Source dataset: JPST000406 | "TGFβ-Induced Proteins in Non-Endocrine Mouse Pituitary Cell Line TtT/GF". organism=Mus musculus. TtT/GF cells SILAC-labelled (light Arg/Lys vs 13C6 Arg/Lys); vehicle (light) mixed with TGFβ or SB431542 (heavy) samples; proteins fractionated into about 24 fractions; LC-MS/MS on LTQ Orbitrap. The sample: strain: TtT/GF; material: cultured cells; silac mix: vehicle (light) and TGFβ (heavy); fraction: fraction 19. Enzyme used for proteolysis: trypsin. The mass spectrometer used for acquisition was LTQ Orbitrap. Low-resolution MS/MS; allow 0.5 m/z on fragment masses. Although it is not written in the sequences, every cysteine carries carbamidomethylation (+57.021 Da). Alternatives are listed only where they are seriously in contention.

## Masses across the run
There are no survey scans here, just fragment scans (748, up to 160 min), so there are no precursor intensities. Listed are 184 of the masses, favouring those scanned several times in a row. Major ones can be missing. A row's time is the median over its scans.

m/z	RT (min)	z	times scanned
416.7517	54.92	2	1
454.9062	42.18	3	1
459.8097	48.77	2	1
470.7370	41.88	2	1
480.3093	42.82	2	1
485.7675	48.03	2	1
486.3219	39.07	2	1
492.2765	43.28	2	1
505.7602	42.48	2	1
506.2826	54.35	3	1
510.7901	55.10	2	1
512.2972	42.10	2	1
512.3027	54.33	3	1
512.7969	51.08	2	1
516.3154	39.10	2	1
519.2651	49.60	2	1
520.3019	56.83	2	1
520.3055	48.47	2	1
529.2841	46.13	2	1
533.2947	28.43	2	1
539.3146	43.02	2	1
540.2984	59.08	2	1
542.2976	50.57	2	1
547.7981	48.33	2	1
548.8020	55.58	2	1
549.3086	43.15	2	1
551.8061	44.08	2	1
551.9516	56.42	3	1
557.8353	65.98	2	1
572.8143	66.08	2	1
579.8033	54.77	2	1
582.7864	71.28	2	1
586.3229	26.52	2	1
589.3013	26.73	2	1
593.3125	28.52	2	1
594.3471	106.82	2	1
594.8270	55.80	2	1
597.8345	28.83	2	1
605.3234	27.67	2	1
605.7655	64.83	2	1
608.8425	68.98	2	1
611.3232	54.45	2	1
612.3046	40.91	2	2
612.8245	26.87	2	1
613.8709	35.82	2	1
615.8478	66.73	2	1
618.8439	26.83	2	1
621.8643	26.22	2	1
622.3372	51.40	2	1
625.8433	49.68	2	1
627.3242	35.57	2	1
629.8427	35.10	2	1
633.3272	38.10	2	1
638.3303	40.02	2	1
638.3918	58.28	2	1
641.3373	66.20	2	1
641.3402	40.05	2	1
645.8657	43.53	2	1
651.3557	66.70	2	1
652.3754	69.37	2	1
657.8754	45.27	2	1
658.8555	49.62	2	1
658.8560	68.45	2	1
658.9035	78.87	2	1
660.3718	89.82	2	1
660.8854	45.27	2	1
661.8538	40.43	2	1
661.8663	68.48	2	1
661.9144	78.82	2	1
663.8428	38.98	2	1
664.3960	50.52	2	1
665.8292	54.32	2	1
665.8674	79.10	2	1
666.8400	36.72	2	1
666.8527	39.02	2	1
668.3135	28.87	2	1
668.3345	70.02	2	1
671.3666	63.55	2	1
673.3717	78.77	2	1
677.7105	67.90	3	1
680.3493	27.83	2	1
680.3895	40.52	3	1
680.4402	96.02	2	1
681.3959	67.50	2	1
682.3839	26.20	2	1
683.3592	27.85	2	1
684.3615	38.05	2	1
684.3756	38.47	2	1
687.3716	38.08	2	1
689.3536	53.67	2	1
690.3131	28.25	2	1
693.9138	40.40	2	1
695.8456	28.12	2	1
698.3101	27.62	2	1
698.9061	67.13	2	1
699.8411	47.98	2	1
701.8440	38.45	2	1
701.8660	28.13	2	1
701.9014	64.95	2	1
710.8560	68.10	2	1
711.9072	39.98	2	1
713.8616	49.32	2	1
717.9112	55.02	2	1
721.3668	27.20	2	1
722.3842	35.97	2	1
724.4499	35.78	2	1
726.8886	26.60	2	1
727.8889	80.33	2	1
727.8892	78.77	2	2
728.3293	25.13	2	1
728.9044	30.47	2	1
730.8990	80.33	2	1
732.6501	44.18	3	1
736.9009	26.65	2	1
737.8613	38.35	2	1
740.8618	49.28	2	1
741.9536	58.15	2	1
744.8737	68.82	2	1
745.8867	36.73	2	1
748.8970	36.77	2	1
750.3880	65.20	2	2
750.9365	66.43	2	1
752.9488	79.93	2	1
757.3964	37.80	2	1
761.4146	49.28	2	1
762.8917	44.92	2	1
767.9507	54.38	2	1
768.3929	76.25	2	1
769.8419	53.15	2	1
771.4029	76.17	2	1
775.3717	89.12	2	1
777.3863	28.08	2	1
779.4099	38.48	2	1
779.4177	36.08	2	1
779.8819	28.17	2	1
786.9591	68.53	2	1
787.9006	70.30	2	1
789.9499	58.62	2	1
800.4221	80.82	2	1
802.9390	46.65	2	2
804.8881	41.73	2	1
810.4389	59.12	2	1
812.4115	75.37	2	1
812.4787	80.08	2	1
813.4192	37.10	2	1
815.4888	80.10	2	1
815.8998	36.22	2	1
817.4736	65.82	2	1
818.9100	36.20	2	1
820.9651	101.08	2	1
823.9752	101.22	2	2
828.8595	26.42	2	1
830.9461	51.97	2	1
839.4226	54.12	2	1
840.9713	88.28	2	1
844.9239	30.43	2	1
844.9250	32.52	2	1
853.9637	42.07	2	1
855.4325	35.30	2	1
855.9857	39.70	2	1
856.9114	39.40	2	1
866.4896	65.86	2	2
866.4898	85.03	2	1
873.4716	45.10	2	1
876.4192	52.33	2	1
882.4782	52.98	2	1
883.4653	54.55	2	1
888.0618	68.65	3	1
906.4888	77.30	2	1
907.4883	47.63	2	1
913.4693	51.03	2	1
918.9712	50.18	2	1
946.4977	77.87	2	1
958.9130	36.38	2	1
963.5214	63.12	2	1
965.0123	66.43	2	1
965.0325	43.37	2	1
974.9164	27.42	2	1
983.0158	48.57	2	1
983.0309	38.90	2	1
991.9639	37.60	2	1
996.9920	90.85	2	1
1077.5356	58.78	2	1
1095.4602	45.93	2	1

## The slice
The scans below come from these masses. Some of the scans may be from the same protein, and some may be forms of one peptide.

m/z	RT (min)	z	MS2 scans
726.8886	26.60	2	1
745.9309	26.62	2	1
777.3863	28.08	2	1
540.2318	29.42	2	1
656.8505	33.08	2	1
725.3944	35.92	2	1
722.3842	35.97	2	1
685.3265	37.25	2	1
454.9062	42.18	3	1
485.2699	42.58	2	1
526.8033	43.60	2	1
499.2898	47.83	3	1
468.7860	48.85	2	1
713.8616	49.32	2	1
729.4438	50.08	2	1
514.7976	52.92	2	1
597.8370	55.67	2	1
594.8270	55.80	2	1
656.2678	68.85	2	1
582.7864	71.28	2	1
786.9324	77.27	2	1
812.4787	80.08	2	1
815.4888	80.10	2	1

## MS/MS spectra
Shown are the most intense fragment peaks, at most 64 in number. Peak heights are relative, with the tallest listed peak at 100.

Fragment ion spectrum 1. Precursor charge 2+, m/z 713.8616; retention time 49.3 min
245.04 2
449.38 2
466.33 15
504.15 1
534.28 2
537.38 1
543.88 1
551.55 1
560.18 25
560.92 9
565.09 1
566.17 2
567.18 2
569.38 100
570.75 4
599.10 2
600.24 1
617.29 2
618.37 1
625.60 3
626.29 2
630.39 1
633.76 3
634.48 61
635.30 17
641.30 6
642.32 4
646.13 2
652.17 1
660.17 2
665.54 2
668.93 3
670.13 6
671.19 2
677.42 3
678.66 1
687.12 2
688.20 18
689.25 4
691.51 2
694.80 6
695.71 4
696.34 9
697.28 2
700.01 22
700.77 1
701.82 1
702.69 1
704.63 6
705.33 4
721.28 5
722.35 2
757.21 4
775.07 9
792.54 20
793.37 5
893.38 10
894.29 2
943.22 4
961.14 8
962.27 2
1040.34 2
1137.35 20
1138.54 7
Candidate: SAMPFTASPAPSTR(+6)
Est. probability: 99%
Other possibilities: nothing close
From: PDZ and LIM domain protein 1 (Pdlim1, O70400)
Peak annotations:
466.33 → y4
569.38 → y11++
634.48 → y6
688.20 → b7-H2O
689.25 → b7-H2O 13C
721.28 → y7
722.35 → y7 13C
792.54 → y8
893.38 → y9
894.29 → y9 13C
1137.35 → y11
1138.54 → y11 13C

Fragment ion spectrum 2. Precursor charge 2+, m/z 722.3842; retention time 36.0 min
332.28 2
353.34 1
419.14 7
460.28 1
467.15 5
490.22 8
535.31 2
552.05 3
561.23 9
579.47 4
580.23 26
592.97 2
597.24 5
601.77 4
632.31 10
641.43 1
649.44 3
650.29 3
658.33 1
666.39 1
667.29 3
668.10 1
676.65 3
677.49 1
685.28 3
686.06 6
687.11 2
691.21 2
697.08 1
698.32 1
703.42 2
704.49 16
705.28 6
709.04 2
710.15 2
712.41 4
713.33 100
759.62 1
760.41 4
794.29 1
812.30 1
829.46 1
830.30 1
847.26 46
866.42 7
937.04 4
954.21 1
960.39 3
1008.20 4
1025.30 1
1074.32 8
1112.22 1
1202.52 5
Candidate: QLQNISQAAASGGAK
Est. probability: 99%
Other possibilities: nothing close
From: Cytoplasmic dynein 1 heavy chain 1 (Dync1h1, Q9JHU4)
Peak annotations:
419.14 → y5
467.15 → b4-NH3
490.22 → y6
561.23 → y7
580.23 → b5-NH3
597.24 → b5
601.77 → y13++
632.31 → y8
667.29 → b6-NH3
668.10 → b6-NH3 13C
713.33 → precursor-H2O++
760.41 → y9
812.30 → b7
847.26 → y10
866.42 → b8-NH3
960.39 → y11
1202.52 → y13

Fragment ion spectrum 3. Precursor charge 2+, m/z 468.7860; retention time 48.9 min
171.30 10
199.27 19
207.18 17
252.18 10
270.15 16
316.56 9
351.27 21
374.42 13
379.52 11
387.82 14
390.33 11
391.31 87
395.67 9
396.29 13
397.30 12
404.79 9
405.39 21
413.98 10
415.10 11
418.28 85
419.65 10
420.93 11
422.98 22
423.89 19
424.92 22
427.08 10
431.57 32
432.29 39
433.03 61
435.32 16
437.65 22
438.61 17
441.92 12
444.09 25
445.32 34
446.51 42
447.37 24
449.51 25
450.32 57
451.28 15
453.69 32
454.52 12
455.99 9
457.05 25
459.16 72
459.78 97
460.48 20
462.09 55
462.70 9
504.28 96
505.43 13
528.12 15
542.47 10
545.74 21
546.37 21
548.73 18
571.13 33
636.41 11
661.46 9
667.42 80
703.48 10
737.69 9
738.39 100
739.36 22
Candidate: TPAYIPIR(+6)
Est. probability: 99%
Other possibilities: nothing close
From: Procollagen galactosyltransferase 1 (Colgalt1, Q8K297)
Peak annotations:
199.27 → b2
252.18 → b3-H2O
270.15 → b3
391.31 → y3
415.10 → b4-H2O
418.28 → y7++
433.03 → b4
459.78 → precursor-H2O++
504.28 → y4
505.43 → y4 13C
546.37 → b5
667.42 → y5
738.39 → y6
739.36 → y6 13C

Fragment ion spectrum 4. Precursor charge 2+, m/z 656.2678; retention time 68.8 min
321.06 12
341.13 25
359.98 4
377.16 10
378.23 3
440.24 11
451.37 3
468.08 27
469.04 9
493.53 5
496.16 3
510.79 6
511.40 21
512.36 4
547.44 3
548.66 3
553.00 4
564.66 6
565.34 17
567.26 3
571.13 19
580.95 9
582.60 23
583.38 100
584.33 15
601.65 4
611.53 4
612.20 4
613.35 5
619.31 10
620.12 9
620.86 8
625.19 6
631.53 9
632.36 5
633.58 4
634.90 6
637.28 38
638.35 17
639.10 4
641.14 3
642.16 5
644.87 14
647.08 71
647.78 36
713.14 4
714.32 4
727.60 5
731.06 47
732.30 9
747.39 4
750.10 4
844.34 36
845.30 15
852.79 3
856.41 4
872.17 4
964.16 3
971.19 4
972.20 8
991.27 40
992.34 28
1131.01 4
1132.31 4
Candidate: CCFLCMVCR(+6)
Est. probability: 99%
Other possibilities: nothing close
From: Cysteine and glycine-rich protein 2 (Csrp2, P97314)
Peak annotations:
321.06 → b2
341.13 → y2
440.24 → y3
468.08 → b3
469.04 → b3 13C
496.16 → y7++
571.13 → y4
580.95 → b4
647.08 → precursor-H2O++
731.06 → y5
844.34 → y6
845.30 → y6 13C
872.17 → b6
971.19 → b7
991.27 → y7
992.34 → y7 13C

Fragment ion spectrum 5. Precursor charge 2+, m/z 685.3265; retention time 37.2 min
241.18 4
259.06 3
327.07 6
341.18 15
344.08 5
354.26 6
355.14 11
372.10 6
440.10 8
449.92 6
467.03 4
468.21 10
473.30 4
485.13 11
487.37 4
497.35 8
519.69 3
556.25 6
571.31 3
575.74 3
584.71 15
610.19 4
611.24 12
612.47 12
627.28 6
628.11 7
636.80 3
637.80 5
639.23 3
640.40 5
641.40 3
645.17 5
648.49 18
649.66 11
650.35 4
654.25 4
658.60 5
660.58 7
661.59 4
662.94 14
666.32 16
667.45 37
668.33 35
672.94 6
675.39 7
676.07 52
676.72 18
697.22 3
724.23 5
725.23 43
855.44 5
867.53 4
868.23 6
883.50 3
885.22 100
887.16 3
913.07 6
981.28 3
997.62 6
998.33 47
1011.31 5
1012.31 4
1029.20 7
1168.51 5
Candidate: SNGLICGGNGVCR(+6)
Est. probability: 99%
Other possibilities: nothing close
From: Integrin beta-1 (Itgb1, P09055)
Peak annotations:
259.06 → b3
341.18 → y2
344.08 → a4
355.14 → b4-NH3
372.10 → b4
440.10 → y3
468.21 → b5-NH3
485.13 → b5
556.25 → y10++
584.71 → y11++
611.24 → y5
627.28 → b6-H2O
628.11 → b6-NH3
645.17 → b6
676.07 → precursor-H2O++
725.23 → y7
868.23 → y8-NH3
885.22 → y8
981.28 → y9-NH3
998.33 → y9
1011.31 → b11-H2O
1168.51 → y11

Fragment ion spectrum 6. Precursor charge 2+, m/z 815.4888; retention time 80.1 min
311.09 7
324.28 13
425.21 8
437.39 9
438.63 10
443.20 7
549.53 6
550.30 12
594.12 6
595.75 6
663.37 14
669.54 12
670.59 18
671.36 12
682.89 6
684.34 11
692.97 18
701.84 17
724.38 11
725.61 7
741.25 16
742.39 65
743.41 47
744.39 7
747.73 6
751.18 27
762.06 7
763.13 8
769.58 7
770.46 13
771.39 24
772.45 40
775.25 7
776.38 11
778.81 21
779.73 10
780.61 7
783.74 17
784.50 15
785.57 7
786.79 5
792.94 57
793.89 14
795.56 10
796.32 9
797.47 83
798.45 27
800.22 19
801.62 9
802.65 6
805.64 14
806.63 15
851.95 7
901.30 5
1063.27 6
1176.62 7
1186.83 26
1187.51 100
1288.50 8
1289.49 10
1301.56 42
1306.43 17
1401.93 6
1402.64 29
Candidate: NLTNPNTVIILIGNK(+6)
Est. probability: 99%
Other possibilities: nothing close
From: Ras-related protein Rab-14 (Rab14, Q91V41)
Peak annotations:
311.09 → b3-H2O
438.63 → y8++
443.20 → b4
550.30 → y5
594.12 → y11++
663.37 → y6
701.84 → y13++
776.38 → y7
806.63 → precursor-H2O++
1063.27 → b10-NH3
1187.51 → y11
1288.50 → b12-H2O
1289.49 → b12-NH3
1301.56 → y12
1402.64 → y13

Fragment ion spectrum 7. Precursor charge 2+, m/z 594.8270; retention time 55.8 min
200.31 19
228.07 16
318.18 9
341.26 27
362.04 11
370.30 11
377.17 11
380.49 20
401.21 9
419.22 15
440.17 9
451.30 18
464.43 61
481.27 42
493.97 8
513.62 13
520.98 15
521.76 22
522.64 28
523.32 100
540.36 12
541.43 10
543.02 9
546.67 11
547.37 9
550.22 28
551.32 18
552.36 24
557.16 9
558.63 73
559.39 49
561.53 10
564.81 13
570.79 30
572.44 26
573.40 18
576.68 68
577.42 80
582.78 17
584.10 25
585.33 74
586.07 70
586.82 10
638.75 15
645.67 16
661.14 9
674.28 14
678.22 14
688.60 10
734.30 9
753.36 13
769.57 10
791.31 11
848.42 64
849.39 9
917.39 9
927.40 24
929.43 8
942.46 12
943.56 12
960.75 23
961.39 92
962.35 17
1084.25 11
Candidate: NIIGLQMGTNK
Est. probability: 99%
Other possibilities: nothing close
From: Calponin-1 (Cnn1, Q08091)
Peak annotations:
228.07 → b2
341.26 → b3
362.04 → y3
370.30 → a4
401.21 → y4-H2O
419.22 → y4
481.27 → y9++
550.22 → y5
585.33 → precursor-H2O++
678.22 → y6
753.36 → b7-NH3
791.31 → y7
848.42 → y8
849.39 → y8 13C
961.39 → y9
962.35 → y9 13C

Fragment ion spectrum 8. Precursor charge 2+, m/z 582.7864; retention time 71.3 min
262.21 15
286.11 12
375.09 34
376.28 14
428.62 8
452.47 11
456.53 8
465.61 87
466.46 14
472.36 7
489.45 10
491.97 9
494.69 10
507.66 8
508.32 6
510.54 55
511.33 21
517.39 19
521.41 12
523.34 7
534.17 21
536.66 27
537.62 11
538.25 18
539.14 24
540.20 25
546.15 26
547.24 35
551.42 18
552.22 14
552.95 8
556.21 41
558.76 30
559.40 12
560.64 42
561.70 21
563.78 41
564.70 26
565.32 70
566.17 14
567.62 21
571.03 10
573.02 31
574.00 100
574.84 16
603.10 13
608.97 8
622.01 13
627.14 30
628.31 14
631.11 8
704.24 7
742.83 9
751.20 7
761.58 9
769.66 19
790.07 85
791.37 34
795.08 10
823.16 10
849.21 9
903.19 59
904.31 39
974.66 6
Candidate: NFLYAWCGK(+6)
Est. probability: 98%
Other possibilities: nothing close
From: ATP-dependent RNA helicase A (Dhx9, O70133)
Peak annotations:
262.21 → b2
375.09 → b3
538.25 → b4
539.14 → y4-NH3
556.21 → y4
574.00 → precursor-H2O++
608.97 → b5
627.14 → y5
628.31 → y5 13C
790.07 → y6
795.08 → b6
903.19 → y7
904.31 → y7 13C

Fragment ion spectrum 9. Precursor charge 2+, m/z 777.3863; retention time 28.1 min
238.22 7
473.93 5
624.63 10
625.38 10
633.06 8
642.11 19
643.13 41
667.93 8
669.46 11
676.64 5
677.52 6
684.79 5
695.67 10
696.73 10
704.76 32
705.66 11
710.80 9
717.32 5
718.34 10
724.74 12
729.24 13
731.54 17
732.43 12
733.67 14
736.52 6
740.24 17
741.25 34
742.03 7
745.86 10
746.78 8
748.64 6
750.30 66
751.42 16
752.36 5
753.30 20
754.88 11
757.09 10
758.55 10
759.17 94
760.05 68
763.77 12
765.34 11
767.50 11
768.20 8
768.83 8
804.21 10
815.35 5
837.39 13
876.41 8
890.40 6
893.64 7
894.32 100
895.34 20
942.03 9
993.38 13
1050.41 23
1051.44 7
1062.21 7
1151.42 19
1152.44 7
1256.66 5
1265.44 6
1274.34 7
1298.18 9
Candidate: NSSNTGVGSPSNTIGR(+6)
Est. probability: 99%
Other possibilities: nothing close
From: CLIP-associating protein 1 (Clasp1, Q80TV8)
Peak annotations:
238.22 → y2
642.11 → b7-H2O
643.13 → b7-NH3
676.64 → y14++
717.32 → b8
750.30 → y7
751.42 → y7 13C
768.20 → precursor-H2O++
804.21 → b9
837.39 → y8
876.41 → y9-H2O
894.32 → y9
895.34 → y9 13C
993.38 → y10
1050.41 → y11
1051.44 → y11 13C
1151.42 → y12
1152.44 → y12 13C
1265.44 → y13

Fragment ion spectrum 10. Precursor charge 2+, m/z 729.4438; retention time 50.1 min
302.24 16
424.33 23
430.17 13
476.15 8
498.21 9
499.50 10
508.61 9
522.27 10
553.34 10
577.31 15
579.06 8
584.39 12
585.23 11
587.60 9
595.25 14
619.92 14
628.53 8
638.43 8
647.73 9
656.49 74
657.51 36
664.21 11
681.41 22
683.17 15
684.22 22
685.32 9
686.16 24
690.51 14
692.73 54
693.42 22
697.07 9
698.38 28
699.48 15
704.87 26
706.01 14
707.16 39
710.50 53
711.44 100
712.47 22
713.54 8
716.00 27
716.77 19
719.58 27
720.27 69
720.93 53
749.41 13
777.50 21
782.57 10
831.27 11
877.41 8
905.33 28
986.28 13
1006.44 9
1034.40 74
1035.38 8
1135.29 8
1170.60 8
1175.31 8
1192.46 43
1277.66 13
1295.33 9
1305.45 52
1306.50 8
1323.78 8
Candidate: R(+6)LTVTSLQETGLK(+6)
Est. probability: 99%
Other possibilities: nothing close
From: Filamin-C (Flnc, Q8VHX6)
Peak annotations:
424.33 → y4
476.15 → b4
553.34 → y5
577.31 → b5
664.21 → b6
681.41 → y6
720.27 → precursor-H2O++
777.50 → b7
905.33 → b8
1034.40 → b9
1035.38 → b9 13C
1135.29 → b10
1175.31 → b11-NH3
1192.46 → b11
1277.66 → y12-H2O or a12
1305.45 → b12
1306.50 → b12 13C

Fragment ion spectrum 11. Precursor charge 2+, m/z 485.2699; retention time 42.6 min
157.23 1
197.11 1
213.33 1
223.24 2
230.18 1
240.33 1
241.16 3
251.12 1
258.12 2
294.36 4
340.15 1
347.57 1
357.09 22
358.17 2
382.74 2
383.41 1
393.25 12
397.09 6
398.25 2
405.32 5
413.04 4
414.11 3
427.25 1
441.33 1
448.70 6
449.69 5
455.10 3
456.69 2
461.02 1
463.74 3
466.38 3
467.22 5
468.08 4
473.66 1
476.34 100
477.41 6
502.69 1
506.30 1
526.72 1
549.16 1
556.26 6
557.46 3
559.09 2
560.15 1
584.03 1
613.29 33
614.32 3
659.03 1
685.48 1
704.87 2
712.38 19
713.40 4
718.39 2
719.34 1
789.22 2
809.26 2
Candidate: CPVGYVLR(+6)
Est. probability: 99%
Other possibilities: nothing close
From: Fibrillin-1 (Fbn1, Q61554)
Peak annotations:
357.09 → b3
358.17 → b3 13C
393.25 → y3
405.32 → y7++
414.11 → b4
476.34 → precursor-H2O++
556.26 → y4
557.46 → y4 13C
559.09 → b5-H2O
613.29 → y5
614.32 → y5 13C
712.38 → y6
713.40 → y6 13C

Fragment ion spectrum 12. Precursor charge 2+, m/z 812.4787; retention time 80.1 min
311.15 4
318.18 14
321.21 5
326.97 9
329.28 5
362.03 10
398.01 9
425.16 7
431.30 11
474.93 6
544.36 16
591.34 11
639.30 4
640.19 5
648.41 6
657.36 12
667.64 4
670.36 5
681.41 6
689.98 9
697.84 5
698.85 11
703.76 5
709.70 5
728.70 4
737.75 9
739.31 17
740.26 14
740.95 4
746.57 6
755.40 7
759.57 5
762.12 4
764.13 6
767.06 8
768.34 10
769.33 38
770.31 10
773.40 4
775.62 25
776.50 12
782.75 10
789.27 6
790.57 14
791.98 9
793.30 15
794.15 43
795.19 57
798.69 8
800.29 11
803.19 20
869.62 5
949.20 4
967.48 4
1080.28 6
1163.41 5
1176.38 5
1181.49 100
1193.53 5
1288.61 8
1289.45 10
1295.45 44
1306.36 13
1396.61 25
Relative to scan 6, this peptide measures about 6.02 Da lighter. Moved by the same mass, divided by the ion's charge: that scan's y5 to 544.36, y6 to 657.36, y11 to 1181.49, y11++ to 591.34, y12 to 1295.45.
Candidate: NLTNPNTVIILIGNK
Est. probability: 99%
Other possibilities: nothing close
From: Ras-related protein Rab-14 (Rab14, Q91V41)
Peak annotations:
311.15 → b3-H2O
318.18 → y3
425.16 → b4-H2O
431.30 → y4
544.36 → y5
591.34 → y11++
640.19 → y6-NH3
648.41 → y12++
657.36 → y6
698.85 → y13++
803.19 → precursor-H2O++
949.20 → b9-H2O
967.48 → b9
1080.28 → b10
1163.41 → y11-H2O
1176.38 → b11-NH3
1181.49 → y11
1193.53 → b11
1288.61 → b12-H2O
1289.45 → b12-NH3
1295.45 → y12
1306.36 → b12
1396.61 → y13

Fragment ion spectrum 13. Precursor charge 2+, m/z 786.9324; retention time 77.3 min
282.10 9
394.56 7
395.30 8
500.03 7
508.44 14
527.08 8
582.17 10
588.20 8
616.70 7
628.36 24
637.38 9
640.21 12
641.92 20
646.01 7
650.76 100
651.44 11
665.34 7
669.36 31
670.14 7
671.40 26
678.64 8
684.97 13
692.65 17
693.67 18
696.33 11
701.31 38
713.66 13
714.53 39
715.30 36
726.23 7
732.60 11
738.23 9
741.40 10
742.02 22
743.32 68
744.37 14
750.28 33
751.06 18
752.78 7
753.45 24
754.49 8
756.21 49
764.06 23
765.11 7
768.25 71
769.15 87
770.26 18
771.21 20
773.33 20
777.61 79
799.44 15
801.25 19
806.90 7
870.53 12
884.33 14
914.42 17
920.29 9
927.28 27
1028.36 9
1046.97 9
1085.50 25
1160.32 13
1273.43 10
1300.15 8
Candidate: SVIGMGTGAGAYILTR(+6)
Est. probability: 99%
Other possibilities: nothing close
From: Protein NDRG1 (Ndrg1, Q62433)
Peak annotations:
282.10 → y2 or b3-H2O
395.30 → y3
508.44 → y4
527.08 → b6-H2O
628.36 → b7-H2O or y13-H2O++
637.38 → y13++
646.01 → b7
671.40 → y5
693.67 → y14++
743.32 → y15++
756.21 → b9-H2O
777.61 → precursor-H2O++
799.44 → y7
870.53 → y8
884.33 → b11-H2O
927.28 → y9
1028.36 → y10
1085.50 → y11
1160.32 → b13-H2O
1273.43 → y13

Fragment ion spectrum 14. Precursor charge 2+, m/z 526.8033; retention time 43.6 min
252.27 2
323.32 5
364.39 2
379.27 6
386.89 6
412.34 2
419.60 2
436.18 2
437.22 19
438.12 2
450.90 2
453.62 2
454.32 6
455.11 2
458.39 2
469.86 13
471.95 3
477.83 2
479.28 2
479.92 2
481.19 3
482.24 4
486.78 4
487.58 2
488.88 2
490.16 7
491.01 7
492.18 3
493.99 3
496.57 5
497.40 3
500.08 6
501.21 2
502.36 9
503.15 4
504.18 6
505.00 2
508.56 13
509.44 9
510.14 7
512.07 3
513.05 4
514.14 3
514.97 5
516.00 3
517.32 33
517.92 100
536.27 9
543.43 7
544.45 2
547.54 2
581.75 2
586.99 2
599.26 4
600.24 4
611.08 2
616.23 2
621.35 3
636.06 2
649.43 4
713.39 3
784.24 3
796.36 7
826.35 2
Candidate: QGAFLVNAAR(+6)
Est. probability: 99%
Other possibilities: nothing close
From: C-terminal-binding protein 2 (Ctbp2, P56546)
Peak annotations:
323.32 → y3
437.22 → y4
438.12 → y4 13C
517.32 → b5
517.92 → precursor-H2O++
536.27 → y5
599.26 → b6-NH3
616.23 → b6
649.43 → y6
713.39 → b7-NH3
796.36 → y7

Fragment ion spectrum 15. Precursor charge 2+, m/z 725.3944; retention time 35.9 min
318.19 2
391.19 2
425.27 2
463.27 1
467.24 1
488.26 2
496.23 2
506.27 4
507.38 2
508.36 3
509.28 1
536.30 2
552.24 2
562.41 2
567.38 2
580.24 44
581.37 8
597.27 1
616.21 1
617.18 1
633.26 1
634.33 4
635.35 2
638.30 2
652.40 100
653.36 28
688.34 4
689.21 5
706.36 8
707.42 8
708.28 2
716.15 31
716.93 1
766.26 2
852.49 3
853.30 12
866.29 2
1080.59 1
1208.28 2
Candidate: QLQNISQAAASGGAK(+6)
Est. probability: 99%
Other possibilities: nothing close
From: Cytoplasmic dynein 1 heavy chain 1 (Dync1h1, Q9JHU4)
Peak annotations:
496.23 → y6
580.24 → b5-NH3
581.37 → b5-NH3 13C
652.40 → y14-H2O++
716.15 → precursor-H2O++
853.30 → y10

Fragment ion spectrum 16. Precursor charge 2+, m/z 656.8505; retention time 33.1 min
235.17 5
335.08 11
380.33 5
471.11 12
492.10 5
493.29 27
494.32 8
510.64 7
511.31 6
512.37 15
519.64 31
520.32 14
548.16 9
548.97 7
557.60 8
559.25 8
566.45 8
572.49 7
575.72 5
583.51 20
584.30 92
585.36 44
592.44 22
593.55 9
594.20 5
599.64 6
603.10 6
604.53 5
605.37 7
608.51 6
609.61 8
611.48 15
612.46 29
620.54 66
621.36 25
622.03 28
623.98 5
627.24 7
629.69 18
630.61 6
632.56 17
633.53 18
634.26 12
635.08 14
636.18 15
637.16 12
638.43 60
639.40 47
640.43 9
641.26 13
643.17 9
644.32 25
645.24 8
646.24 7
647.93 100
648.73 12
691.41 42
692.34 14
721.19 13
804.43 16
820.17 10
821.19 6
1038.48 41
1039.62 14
Candidate: NCPHIVVGTPGR(+6)
Est. probability: 99%
Other possibilities: nothing close
From: Spliceosome RNA helicase Ddx39b (Ddx39b, Q9Z1N5)
Peak annotations:
335.08 → y3
492.10 → b4-NH3
493.29 → y5
494.32 → y5 13C
519.64 → y10++
592.44 → y6
593.55 → y6 13C
594.20 → a5
605.37 → b5-NH3
622.03 → b5
647.93 → precursor-H2O++
691.41 → y7
692.34 → y7 13C
721.19 → b6
804.43 → y8
1038.48 → y10
1039.62 → y10 13C

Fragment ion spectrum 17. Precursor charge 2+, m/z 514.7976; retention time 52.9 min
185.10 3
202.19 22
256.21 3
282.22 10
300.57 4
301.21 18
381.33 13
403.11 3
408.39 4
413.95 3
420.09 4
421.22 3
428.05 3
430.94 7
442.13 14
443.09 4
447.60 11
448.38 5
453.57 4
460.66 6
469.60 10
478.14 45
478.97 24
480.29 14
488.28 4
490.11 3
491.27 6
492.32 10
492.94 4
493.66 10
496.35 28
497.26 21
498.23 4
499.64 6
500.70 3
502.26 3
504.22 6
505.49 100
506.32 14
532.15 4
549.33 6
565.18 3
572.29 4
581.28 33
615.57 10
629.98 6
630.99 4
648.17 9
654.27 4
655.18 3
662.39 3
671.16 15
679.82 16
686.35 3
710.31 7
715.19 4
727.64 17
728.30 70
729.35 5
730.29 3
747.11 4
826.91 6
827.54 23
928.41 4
Candidate: SNVFTVVTR(+6)
Est. probability: 99%
Other possibilities: nothing close
From: Filamin-B (Flnb, Q80X90)
Peak annotations:
185.10 → b2-NH3
202.19 → b2
282.22 → y2
301.21 → b3
381.33 → y3
480.29 → y4
505.49 → precursor-H2O++
549.33 → b5
581.28 → y5
648.17 → b6
728.30 → y6
827.54 → y7

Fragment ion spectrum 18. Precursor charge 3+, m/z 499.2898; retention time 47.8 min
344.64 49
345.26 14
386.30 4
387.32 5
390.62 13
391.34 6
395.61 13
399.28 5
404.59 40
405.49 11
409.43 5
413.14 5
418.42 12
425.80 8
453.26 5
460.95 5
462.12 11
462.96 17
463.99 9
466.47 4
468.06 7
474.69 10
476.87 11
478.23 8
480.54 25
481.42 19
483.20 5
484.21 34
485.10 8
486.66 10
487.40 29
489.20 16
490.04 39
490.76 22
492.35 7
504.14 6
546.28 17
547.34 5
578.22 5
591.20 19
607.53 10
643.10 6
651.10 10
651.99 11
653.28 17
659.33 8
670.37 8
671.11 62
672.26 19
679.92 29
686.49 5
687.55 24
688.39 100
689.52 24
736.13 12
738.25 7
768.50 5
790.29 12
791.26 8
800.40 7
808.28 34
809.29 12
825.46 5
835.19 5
Candidate: HGSIIYHPSLLPR(+6)
Est. probability: 99%
Other possibilities: nothing close
From: Mitochondrial 10-formyltetrahydrofolate dehydrogenase (Aldh1l2, Q8K009) (or a close relative)
Peak annotations:
344.64 → y6++
404.59 → b7++
413.14 → y7++
453.26 → b8++
504.14 → y4
591.20 → y5
671.11 → b6
672.26 → b6 13C
679.92 → y12++
688.39 → y6
689.52 → y6 13C
808.28 → b7
809.29 → b7 13C
825.46 → y7

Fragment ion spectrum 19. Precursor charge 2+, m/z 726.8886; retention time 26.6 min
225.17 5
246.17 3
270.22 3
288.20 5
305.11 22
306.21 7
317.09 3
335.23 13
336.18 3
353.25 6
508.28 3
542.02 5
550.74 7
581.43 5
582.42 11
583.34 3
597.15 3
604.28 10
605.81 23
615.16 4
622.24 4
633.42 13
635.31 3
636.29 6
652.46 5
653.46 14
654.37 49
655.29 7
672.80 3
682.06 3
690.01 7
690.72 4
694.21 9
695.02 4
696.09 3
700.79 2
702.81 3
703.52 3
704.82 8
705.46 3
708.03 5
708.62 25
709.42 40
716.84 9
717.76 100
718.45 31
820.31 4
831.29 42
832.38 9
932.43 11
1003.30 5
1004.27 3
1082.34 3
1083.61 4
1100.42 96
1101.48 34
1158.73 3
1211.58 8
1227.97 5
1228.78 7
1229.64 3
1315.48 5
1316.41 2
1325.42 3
Candidate: HSQPATPTPLQNR(+6)
Est. probability: 99%
Other possibilities: nothing close
From: PDZ and LIM domain protein 7 (Pdlim7, Q3TJD7)
Peak annotations:
225.17 → b2
335.23 → b3-H2O
353.25 → b3
550.74 → y10++
604.28 → b6-H2O
605.81 → y11-H2O++
622.24 → b6
633.42 → y5
717.76 → precursor-H2O++
820.31 → b8
831.29 → y7
832.38 → y7 13C
932.43 → y8
1083.61 → y10-NH3
1100.42 → y10
1101.48 → y10 13C
1211.58 → y11-NH3
1228.78 → y11
1229.64 → y11 13C
1315.48 → y12
1316.41 → y12 13C

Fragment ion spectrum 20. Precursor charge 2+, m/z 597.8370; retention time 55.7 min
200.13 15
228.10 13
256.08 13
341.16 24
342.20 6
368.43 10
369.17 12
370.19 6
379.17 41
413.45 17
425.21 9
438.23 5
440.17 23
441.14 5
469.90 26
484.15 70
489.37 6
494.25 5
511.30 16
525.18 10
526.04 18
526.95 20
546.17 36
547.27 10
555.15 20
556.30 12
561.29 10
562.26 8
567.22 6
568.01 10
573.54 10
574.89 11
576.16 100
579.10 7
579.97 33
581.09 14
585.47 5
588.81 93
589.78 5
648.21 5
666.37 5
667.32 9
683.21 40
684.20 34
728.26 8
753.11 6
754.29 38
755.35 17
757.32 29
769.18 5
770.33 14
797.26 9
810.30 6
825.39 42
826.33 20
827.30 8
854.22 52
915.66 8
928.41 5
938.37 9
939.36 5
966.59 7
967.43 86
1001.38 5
Relative to scan 7, this peptide measures about 6.02 Da heavier. Shared peaks include scan 7's b2 and b3. Shifted by that mass, divided by the ion's charge: that scan's y4 to 425.21, y7 to 797.26, y8 to 854.22, y9 to 967.43, y9++ to 484.15.
Candidate: NIIGLQMGTNK(+6)
Est. probability: 99%
Other possibilities: nothing close
From: Calponin-1 (Cnn1, Q08091)
Peak annotations:
200.13 → a2
228.10 → b2
341.16 → b3
425.21 → y4
484.15 → y9++
494.25 → b5-NH3
511.30 → b5
588.81 → precursor-H2O++
666.37 → y6-H2O
667.32 → y6-NH3
770.33 → b7
797.26 → y7
810.30 → b8-NH3
854.22 → y8
928.41 → b9
967.43 → y9

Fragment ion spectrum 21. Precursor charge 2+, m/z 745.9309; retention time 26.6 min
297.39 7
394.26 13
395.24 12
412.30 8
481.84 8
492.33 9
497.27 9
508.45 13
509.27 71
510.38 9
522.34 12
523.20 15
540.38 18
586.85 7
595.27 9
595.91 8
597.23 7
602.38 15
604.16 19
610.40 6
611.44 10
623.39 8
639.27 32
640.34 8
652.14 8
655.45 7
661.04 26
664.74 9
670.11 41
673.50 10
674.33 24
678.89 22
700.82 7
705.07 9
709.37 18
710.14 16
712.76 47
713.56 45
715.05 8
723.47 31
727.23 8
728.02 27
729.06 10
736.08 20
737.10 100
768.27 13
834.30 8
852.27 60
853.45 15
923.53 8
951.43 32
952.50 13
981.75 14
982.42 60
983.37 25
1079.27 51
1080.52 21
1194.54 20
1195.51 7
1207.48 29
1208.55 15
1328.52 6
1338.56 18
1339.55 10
Candidate: R(+6)K(+6)PDTIEVQQMK(+6)
Est. probability: 99%
Other possibilities: nothing close
From: Moesin (Msn, P26041) (or a close relative)
Peak annotations:
394.26 → b3
412.30 → y3
492.33 → b4-NH3
509.27 → b4
510.38 → b4 13C
523.20 → y4-NH3
610.40 → b5
639.27 → y5
640.34 → y5 13C
664.74 → y11++
670.11 → b11++
723.47 → b6
737.10 → precursor-H2O++
768.27 → y6
834.30 → b7-H2O
852.27 → b7
853.45 → b7 13C
951.43 → b8
952.50 → b8 13C
982.42 → y8
983.37 → y8 13C
1080.52 → y9-NH3
1194.54 → y10
1195.51 → y10 13C
1207.48 → b10
1208.55 → b10 13C
1328.52 → y11
1338.56 → b11
1339.55 → b11 13C

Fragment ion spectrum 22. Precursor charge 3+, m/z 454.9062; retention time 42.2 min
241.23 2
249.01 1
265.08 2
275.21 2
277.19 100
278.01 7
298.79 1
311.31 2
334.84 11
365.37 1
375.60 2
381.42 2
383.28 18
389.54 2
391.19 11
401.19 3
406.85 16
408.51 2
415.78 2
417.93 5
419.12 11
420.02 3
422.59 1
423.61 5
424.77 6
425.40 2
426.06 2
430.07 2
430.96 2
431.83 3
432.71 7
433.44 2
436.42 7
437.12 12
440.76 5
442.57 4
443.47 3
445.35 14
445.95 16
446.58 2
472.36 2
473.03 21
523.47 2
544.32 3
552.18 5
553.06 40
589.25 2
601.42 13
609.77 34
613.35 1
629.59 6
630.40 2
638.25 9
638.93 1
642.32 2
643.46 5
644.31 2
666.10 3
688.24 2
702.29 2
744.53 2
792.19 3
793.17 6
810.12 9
Candidate: SGNCYLDIR(+6)PR(+6)
Est. probability: 99%
Other possibilities: nothing close
From: Fibrillin-1 (Fbn1, Q61554)
Peak annotations:
277.19 → y4++
334.84 → y5++
391.19 → y6++
406.85 → y9+++
419.12 → b4
420.02 → b4 13C
473.03 → y7++
553.06 → y4 or y8++
609.77 → y9++
638.25 → y10++
792.19 → b7-H2O
810.12 → b7

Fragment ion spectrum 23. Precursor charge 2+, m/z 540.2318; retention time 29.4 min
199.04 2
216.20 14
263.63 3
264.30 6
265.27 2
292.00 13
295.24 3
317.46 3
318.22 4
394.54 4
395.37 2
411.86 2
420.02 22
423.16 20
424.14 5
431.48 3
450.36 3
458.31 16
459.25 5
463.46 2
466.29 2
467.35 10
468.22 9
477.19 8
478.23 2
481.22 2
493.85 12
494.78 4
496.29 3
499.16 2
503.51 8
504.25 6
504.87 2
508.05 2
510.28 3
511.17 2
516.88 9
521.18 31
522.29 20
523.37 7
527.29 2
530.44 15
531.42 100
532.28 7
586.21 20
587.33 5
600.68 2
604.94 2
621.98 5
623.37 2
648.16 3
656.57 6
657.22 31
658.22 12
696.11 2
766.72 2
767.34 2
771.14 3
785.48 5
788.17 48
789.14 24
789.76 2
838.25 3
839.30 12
Candidate: CMMAQYNR(+6)
Est. probability: 98%
Other possibilities: nothing close
From: Stress-induced-phosphoprotein 1 (Stip1, Q60864)
Peak annotations:
292.00 → b2
295.24 → y2
423.16 → b3
424.14 → b3 13C
458.31 → y3
459.25 → y3 13C
493.85 → b4
494.78 → b4 13C
531.42 → precursor-H2O++
586.21 → y4
587.33 → y4 13C
657.22 → y5
658.22 → y5 13C
788.17 → y6
789.14 → y6 13C

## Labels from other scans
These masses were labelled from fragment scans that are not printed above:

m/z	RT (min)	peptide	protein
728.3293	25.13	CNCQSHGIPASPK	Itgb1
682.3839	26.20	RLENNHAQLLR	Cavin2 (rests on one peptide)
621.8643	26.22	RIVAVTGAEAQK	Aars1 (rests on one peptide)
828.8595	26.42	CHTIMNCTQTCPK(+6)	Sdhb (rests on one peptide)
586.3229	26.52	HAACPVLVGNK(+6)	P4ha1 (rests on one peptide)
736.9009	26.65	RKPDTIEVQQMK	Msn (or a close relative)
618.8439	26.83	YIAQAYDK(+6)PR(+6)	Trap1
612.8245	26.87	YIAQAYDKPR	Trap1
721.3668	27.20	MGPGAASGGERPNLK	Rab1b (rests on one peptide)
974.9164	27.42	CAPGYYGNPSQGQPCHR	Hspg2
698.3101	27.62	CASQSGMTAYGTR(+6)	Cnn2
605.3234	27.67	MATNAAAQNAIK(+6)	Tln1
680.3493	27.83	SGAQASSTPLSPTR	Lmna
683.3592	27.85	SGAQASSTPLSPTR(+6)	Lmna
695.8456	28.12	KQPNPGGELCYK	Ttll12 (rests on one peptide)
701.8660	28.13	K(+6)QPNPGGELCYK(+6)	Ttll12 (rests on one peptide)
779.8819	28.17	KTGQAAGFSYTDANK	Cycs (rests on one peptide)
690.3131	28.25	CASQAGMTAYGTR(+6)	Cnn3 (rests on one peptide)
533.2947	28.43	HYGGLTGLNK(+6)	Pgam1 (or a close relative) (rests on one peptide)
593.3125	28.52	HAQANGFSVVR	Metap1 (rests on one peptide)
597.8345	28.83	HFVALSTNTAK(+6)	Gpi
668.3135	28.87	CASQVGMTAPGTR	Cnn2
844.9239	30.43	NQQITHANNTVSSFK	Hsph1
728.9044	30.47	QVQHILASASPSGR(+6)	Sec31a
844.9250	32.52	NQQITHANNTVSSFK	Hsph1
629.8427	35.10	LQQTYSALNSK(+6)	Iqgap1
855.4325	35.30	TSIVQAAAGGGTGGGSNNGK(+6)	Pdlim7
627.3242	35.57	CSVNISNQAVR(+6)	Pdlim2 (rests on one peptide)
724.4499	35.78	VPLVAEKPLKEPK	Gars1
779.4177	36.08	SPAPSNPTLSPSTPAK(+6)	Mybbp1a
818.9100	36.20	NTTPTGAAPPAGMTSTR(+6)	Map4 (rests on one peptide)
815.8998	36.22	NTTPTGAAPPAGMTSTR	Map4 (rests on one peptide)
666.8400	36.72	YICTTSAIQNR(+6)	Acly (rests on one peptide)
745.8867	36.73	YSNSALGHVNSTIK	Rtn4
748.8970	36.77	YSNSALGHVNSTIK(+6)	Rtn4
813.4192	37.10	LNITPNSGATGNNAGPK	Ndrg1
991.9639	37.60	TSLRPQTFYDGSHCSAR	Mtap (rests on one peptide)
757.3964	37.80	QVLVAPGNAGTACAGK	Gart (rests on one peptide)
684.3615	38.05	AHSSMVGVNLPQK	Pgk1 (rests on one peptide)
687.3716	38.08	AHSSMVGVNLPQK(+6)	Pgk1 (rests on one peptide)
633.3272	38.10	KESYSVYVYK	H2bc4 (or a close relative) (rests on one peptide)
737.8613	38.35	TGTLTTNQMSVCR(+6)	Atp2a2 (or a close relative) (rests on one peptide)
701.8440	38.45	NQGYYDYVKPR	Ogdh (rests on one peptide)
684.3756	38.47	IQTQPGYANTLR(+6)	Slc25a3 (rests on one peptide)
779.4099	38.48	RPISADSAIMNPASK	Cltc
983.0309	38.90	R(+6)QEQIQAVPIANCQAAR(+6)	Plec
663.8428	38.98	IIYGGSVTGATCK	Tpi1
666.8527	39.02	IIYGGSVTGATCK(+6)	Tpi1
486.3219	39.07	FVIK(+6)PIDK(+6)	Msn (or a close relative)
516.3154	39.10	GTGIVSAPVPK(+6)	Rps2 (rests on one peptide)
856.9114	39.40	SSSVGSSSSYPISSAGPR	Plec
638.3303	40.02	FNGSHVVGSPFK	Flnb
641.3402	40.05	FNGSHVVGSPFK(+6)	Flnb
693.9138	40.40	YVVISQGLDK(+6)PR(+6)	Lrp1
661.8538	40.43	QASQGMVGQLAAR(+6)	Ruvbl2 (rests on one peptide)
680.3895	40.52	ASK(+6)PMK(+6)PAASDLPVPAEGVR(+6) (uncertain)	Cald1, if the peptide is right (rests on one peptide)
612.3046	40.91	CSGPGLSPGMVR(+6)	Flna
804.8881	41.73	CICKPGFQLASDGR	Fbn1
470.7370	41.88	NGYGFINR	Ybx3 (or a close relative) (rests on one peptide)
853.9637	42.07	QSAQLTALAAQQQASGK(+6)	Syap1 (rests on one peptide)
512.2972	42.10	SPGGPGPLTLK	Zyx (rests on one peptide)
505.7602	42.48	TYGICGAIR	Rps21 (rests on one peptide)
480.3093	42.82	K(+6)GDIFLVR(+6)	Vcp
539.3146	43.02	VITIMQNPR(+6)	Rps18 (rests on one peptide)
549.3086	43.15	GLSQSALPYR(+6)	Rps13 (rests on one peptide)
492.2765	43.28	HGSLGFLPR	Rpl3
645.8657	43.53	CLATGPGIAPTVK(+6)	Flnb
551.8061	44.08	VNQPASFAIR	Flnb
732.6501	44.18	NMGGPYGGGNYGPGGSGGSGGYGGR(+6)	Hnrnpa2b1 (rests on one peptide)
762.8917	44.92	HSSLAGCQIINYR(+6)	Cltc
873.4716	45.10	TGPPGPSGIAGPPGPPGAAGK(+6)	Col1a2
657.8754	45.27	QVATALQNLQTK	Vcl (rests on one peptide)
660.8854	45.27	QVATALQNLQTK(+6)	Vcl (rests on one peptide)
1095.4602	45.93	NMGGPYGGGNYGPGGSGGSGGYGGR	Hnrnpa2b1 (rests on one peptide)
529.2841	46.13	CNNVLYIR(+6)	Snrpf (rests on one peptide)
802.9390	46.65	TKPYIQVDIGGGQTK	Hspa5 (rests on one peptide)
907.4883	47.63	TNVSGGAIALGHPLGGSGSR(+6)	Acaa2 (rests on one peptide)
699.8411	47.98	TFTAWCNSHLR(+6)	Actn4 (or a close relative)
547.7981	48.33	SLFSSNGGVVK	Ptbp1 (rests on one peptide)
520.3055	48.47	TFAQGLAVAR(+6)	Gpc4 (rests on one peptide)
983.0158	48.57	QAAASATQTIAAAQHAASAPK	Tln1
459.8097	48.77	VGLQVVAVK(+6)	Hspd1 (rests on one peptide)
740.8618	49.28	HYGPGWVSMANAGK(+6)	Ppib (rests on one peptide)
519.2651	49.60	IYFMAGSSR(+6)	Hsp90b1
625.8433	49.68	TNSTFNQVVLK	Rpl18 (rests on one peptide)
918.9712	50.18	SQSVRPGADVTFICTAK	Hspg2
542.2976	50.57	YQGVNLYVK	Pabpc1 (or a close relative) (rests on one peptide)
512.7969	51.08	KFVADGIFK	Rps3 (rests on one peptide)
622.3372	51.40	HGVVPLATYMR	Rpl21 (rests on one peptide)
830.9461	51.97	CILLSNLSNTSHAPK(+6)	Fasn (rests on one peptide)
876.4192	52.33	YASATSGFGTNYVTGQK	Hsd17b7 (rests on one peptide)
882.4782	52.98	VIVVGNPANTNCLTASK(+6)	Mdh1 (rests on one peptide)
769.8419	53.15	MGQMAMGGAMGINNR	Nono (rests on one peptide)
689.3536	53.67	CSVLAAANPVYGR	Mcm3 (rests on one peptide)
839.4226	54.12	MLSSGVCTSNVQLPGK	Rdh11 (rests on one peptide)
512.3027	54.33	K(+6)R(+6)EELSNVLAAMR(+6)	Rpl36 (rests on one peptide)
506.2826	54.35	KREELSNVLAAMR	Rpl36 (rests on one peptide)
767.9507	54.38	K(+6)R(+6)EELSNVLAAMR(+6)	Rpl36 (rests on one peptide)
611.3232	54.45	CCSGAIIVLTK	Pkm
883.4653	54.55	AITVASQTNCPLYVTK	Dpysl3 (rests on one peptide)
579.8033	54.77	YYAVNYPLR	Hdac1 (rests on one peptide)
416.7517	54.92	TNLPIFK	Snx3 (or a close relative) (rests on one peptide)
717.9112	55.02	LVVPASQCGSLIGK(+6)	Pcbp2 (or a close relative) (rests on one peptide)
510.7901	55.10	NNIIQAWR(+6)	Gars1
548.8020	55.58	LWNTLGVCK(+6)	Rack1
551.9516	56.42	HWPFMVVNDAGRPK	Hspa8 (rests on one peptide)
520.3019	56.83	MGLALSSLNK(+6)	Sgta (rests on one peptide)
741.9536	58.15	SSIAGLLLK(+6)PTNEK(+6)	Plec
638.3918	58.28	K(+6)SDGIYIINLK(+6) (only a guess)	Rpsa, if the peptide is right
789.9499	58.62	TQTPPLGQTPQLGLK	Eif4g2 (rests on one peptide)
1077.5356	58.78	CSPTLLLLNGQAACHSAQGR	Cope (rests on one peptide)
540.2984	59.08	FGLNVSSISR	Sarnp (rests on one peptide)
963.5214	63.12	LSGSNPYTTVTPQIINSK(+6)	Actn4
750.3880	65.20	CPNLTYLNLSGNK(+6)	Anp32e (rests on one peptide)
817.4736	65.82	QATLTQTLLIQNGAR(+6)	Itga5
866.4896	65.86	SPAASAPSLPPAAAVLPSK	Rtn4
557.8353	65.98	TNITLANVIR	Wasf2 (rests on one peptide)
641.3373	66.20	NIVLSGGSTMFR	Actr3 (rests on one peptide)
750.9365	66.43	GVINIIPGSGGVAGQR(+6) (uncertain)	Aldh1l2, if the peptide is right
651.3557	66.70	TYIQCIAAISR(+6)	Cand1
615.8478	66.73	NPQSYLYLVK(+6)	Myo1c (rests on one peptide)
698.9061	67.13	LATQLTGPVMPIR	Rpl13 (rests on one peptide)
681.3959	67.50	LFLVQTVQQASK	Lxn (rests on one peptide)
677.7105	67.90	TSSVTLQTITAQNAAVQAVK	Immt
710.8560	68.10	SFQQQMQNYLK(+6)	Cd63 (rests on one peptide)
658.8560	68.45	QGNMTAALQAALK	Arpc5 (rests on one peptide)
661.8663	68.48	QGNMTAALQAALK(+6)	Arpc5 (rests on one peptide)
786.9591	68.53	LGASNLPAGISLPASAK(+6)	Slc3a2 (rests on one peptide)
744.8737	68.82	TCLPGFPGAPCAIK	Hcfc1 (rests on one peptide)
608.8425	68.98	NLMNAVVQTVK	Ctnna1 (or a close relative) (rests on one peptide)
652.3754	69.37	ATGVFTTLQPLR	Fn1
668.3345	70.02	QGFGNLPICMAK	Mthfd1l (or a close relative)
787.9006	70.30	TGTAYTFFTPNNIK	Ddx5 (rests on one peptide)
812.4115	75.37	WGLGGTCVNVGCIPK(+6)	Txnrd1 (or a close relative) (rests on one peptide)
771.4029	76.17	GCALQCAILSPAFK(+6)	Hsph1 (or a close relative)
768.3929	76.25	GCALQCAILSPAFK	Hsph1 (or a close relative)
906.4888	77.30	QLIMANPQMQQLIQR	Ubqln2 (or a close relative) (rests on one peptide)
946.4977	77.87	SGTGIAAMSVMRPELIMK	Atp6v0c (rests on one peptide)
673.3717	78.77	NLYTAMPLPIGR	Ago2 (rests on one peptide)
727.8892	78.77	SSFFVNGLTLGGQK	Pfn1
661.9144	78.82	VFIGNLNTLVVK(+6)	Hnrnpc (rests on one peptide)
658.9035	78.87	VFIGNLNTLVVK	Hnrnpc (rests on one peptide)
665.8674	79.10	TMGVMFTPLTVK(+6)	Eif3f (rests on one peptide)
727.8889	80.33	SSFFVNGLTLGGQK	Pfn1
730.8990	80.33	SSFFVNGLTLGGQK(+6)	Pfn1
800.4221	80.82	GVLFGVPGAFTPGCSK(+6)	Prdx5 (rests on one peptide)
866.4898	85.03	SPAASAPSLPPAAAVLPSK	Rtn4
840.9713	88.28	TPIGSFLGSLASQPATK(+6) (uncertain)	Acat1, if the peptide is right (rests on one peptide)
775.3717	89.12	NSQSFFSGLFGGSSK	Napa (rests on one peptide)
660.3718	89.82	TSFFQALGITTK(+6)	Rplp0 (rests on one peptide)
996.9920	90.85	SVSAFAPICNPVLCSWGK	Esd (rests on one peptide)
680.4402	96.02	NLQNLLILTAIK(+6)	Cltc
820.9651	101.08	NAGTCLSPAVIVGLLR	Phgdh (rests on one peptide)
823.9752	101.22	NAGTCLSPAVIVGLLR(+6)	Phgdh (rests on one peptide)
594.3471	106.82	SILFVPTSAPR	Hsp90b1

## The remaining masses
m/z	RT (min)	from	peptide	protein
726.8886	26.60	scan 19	HSQPATPTPLQNR(+6)	Pdlim7
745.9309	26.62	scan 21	R(+6)K(+6)PDTIEVQQMK(+6)	Msn (or a close relative)
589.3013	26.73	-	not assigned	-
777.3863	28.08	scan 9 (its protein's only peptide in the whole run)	NSSNTGVGSPSNTIGR(+6)	Clasp1 (rests on one peptide)
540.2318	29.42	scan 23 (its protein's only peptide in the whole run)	CMMAQYNR(+6)	Stip1 (rests on one peptide)
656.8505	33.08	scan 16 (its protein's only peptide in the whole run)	NCPHIVVGTPGR(+6)	Ddx39b (rests on one peptide)
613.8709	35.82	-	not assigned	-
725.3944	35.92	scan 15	QLQNISQAAASGGAK(+6)	Dync1h1
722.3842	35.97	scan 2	QLQNISQAAASGGAK	Dync1h1
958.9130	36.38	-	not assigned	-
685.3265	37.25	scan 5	SNGLICGGNGVCR(+6)	Itgb1
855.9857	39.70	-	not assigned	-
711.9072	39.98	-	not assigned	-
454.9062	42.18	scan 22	SGNCYLDIR(+6)PR(+6)	Fbn1
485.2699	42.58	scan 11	CPVGYVLR(+6)	Fbn1
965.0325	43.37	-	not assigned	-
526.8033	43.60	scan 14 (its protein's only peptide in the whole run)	QGAFLVNAAR(+6)	Ctbp2 (rests on one peptide)
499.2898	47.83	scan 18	HGSIIYHPSLLPR(+6)	Aldh1l2 (or a close relative)
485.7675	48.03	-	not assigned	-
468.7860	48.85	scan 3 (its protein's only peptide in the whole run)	TPAYIPIR(+6)	Colgalt1 (rests on one peptide)
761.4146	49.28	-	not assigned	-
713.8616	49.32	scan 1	SAMPFTASPAPSTR(+6)	Pdlim1
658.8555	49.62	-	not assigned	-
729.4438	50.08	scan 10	R(+6)LTVTSLQETGLK(+6)	Flnc
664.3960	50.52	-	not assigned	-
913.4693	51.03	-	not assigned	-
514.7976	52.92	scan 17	SNVFTVVTR(+6)	Flnb
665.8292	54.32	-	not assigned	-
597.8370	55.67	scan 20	NIIGLQMGTNK(+6)	Cnn1
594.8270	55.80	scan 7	NIIGLQMGTNK	Cnn1
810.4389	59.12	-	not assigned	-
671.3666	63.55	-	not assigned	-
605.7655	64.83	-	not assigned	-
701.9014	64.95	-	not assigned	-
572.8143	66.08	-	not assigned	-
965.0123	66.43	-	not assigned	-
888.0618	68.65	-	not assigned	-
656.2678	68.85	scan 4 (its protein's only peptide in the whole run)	CCFLCMVCR(+6)	Csrp2 (rests on one peptide)
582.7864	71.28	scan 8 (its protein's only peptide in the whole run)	NFLYAWCGK(+6)	Dhx9 (rests on one peptide)
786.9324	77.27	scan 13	SVIGMGTGAGAYILTR(+6)	Ndrg1
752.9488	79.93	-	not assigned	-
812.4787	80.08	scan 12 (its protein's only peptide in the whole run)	NLTNPNTVIILIGNK	Rab14 (rests on one peptide)
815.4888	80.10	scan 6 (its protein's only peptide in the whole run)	NLTNPNTVIILIGNK(+6)	Rab14 (rests on one peptide)

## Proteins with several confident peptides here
- Scans 11 and 22: 2 peptides of Fibrillin-1 (Fbn1, Q61554). These scans cover residues 1533-1543 and 2234-2241 of its 2873 residues.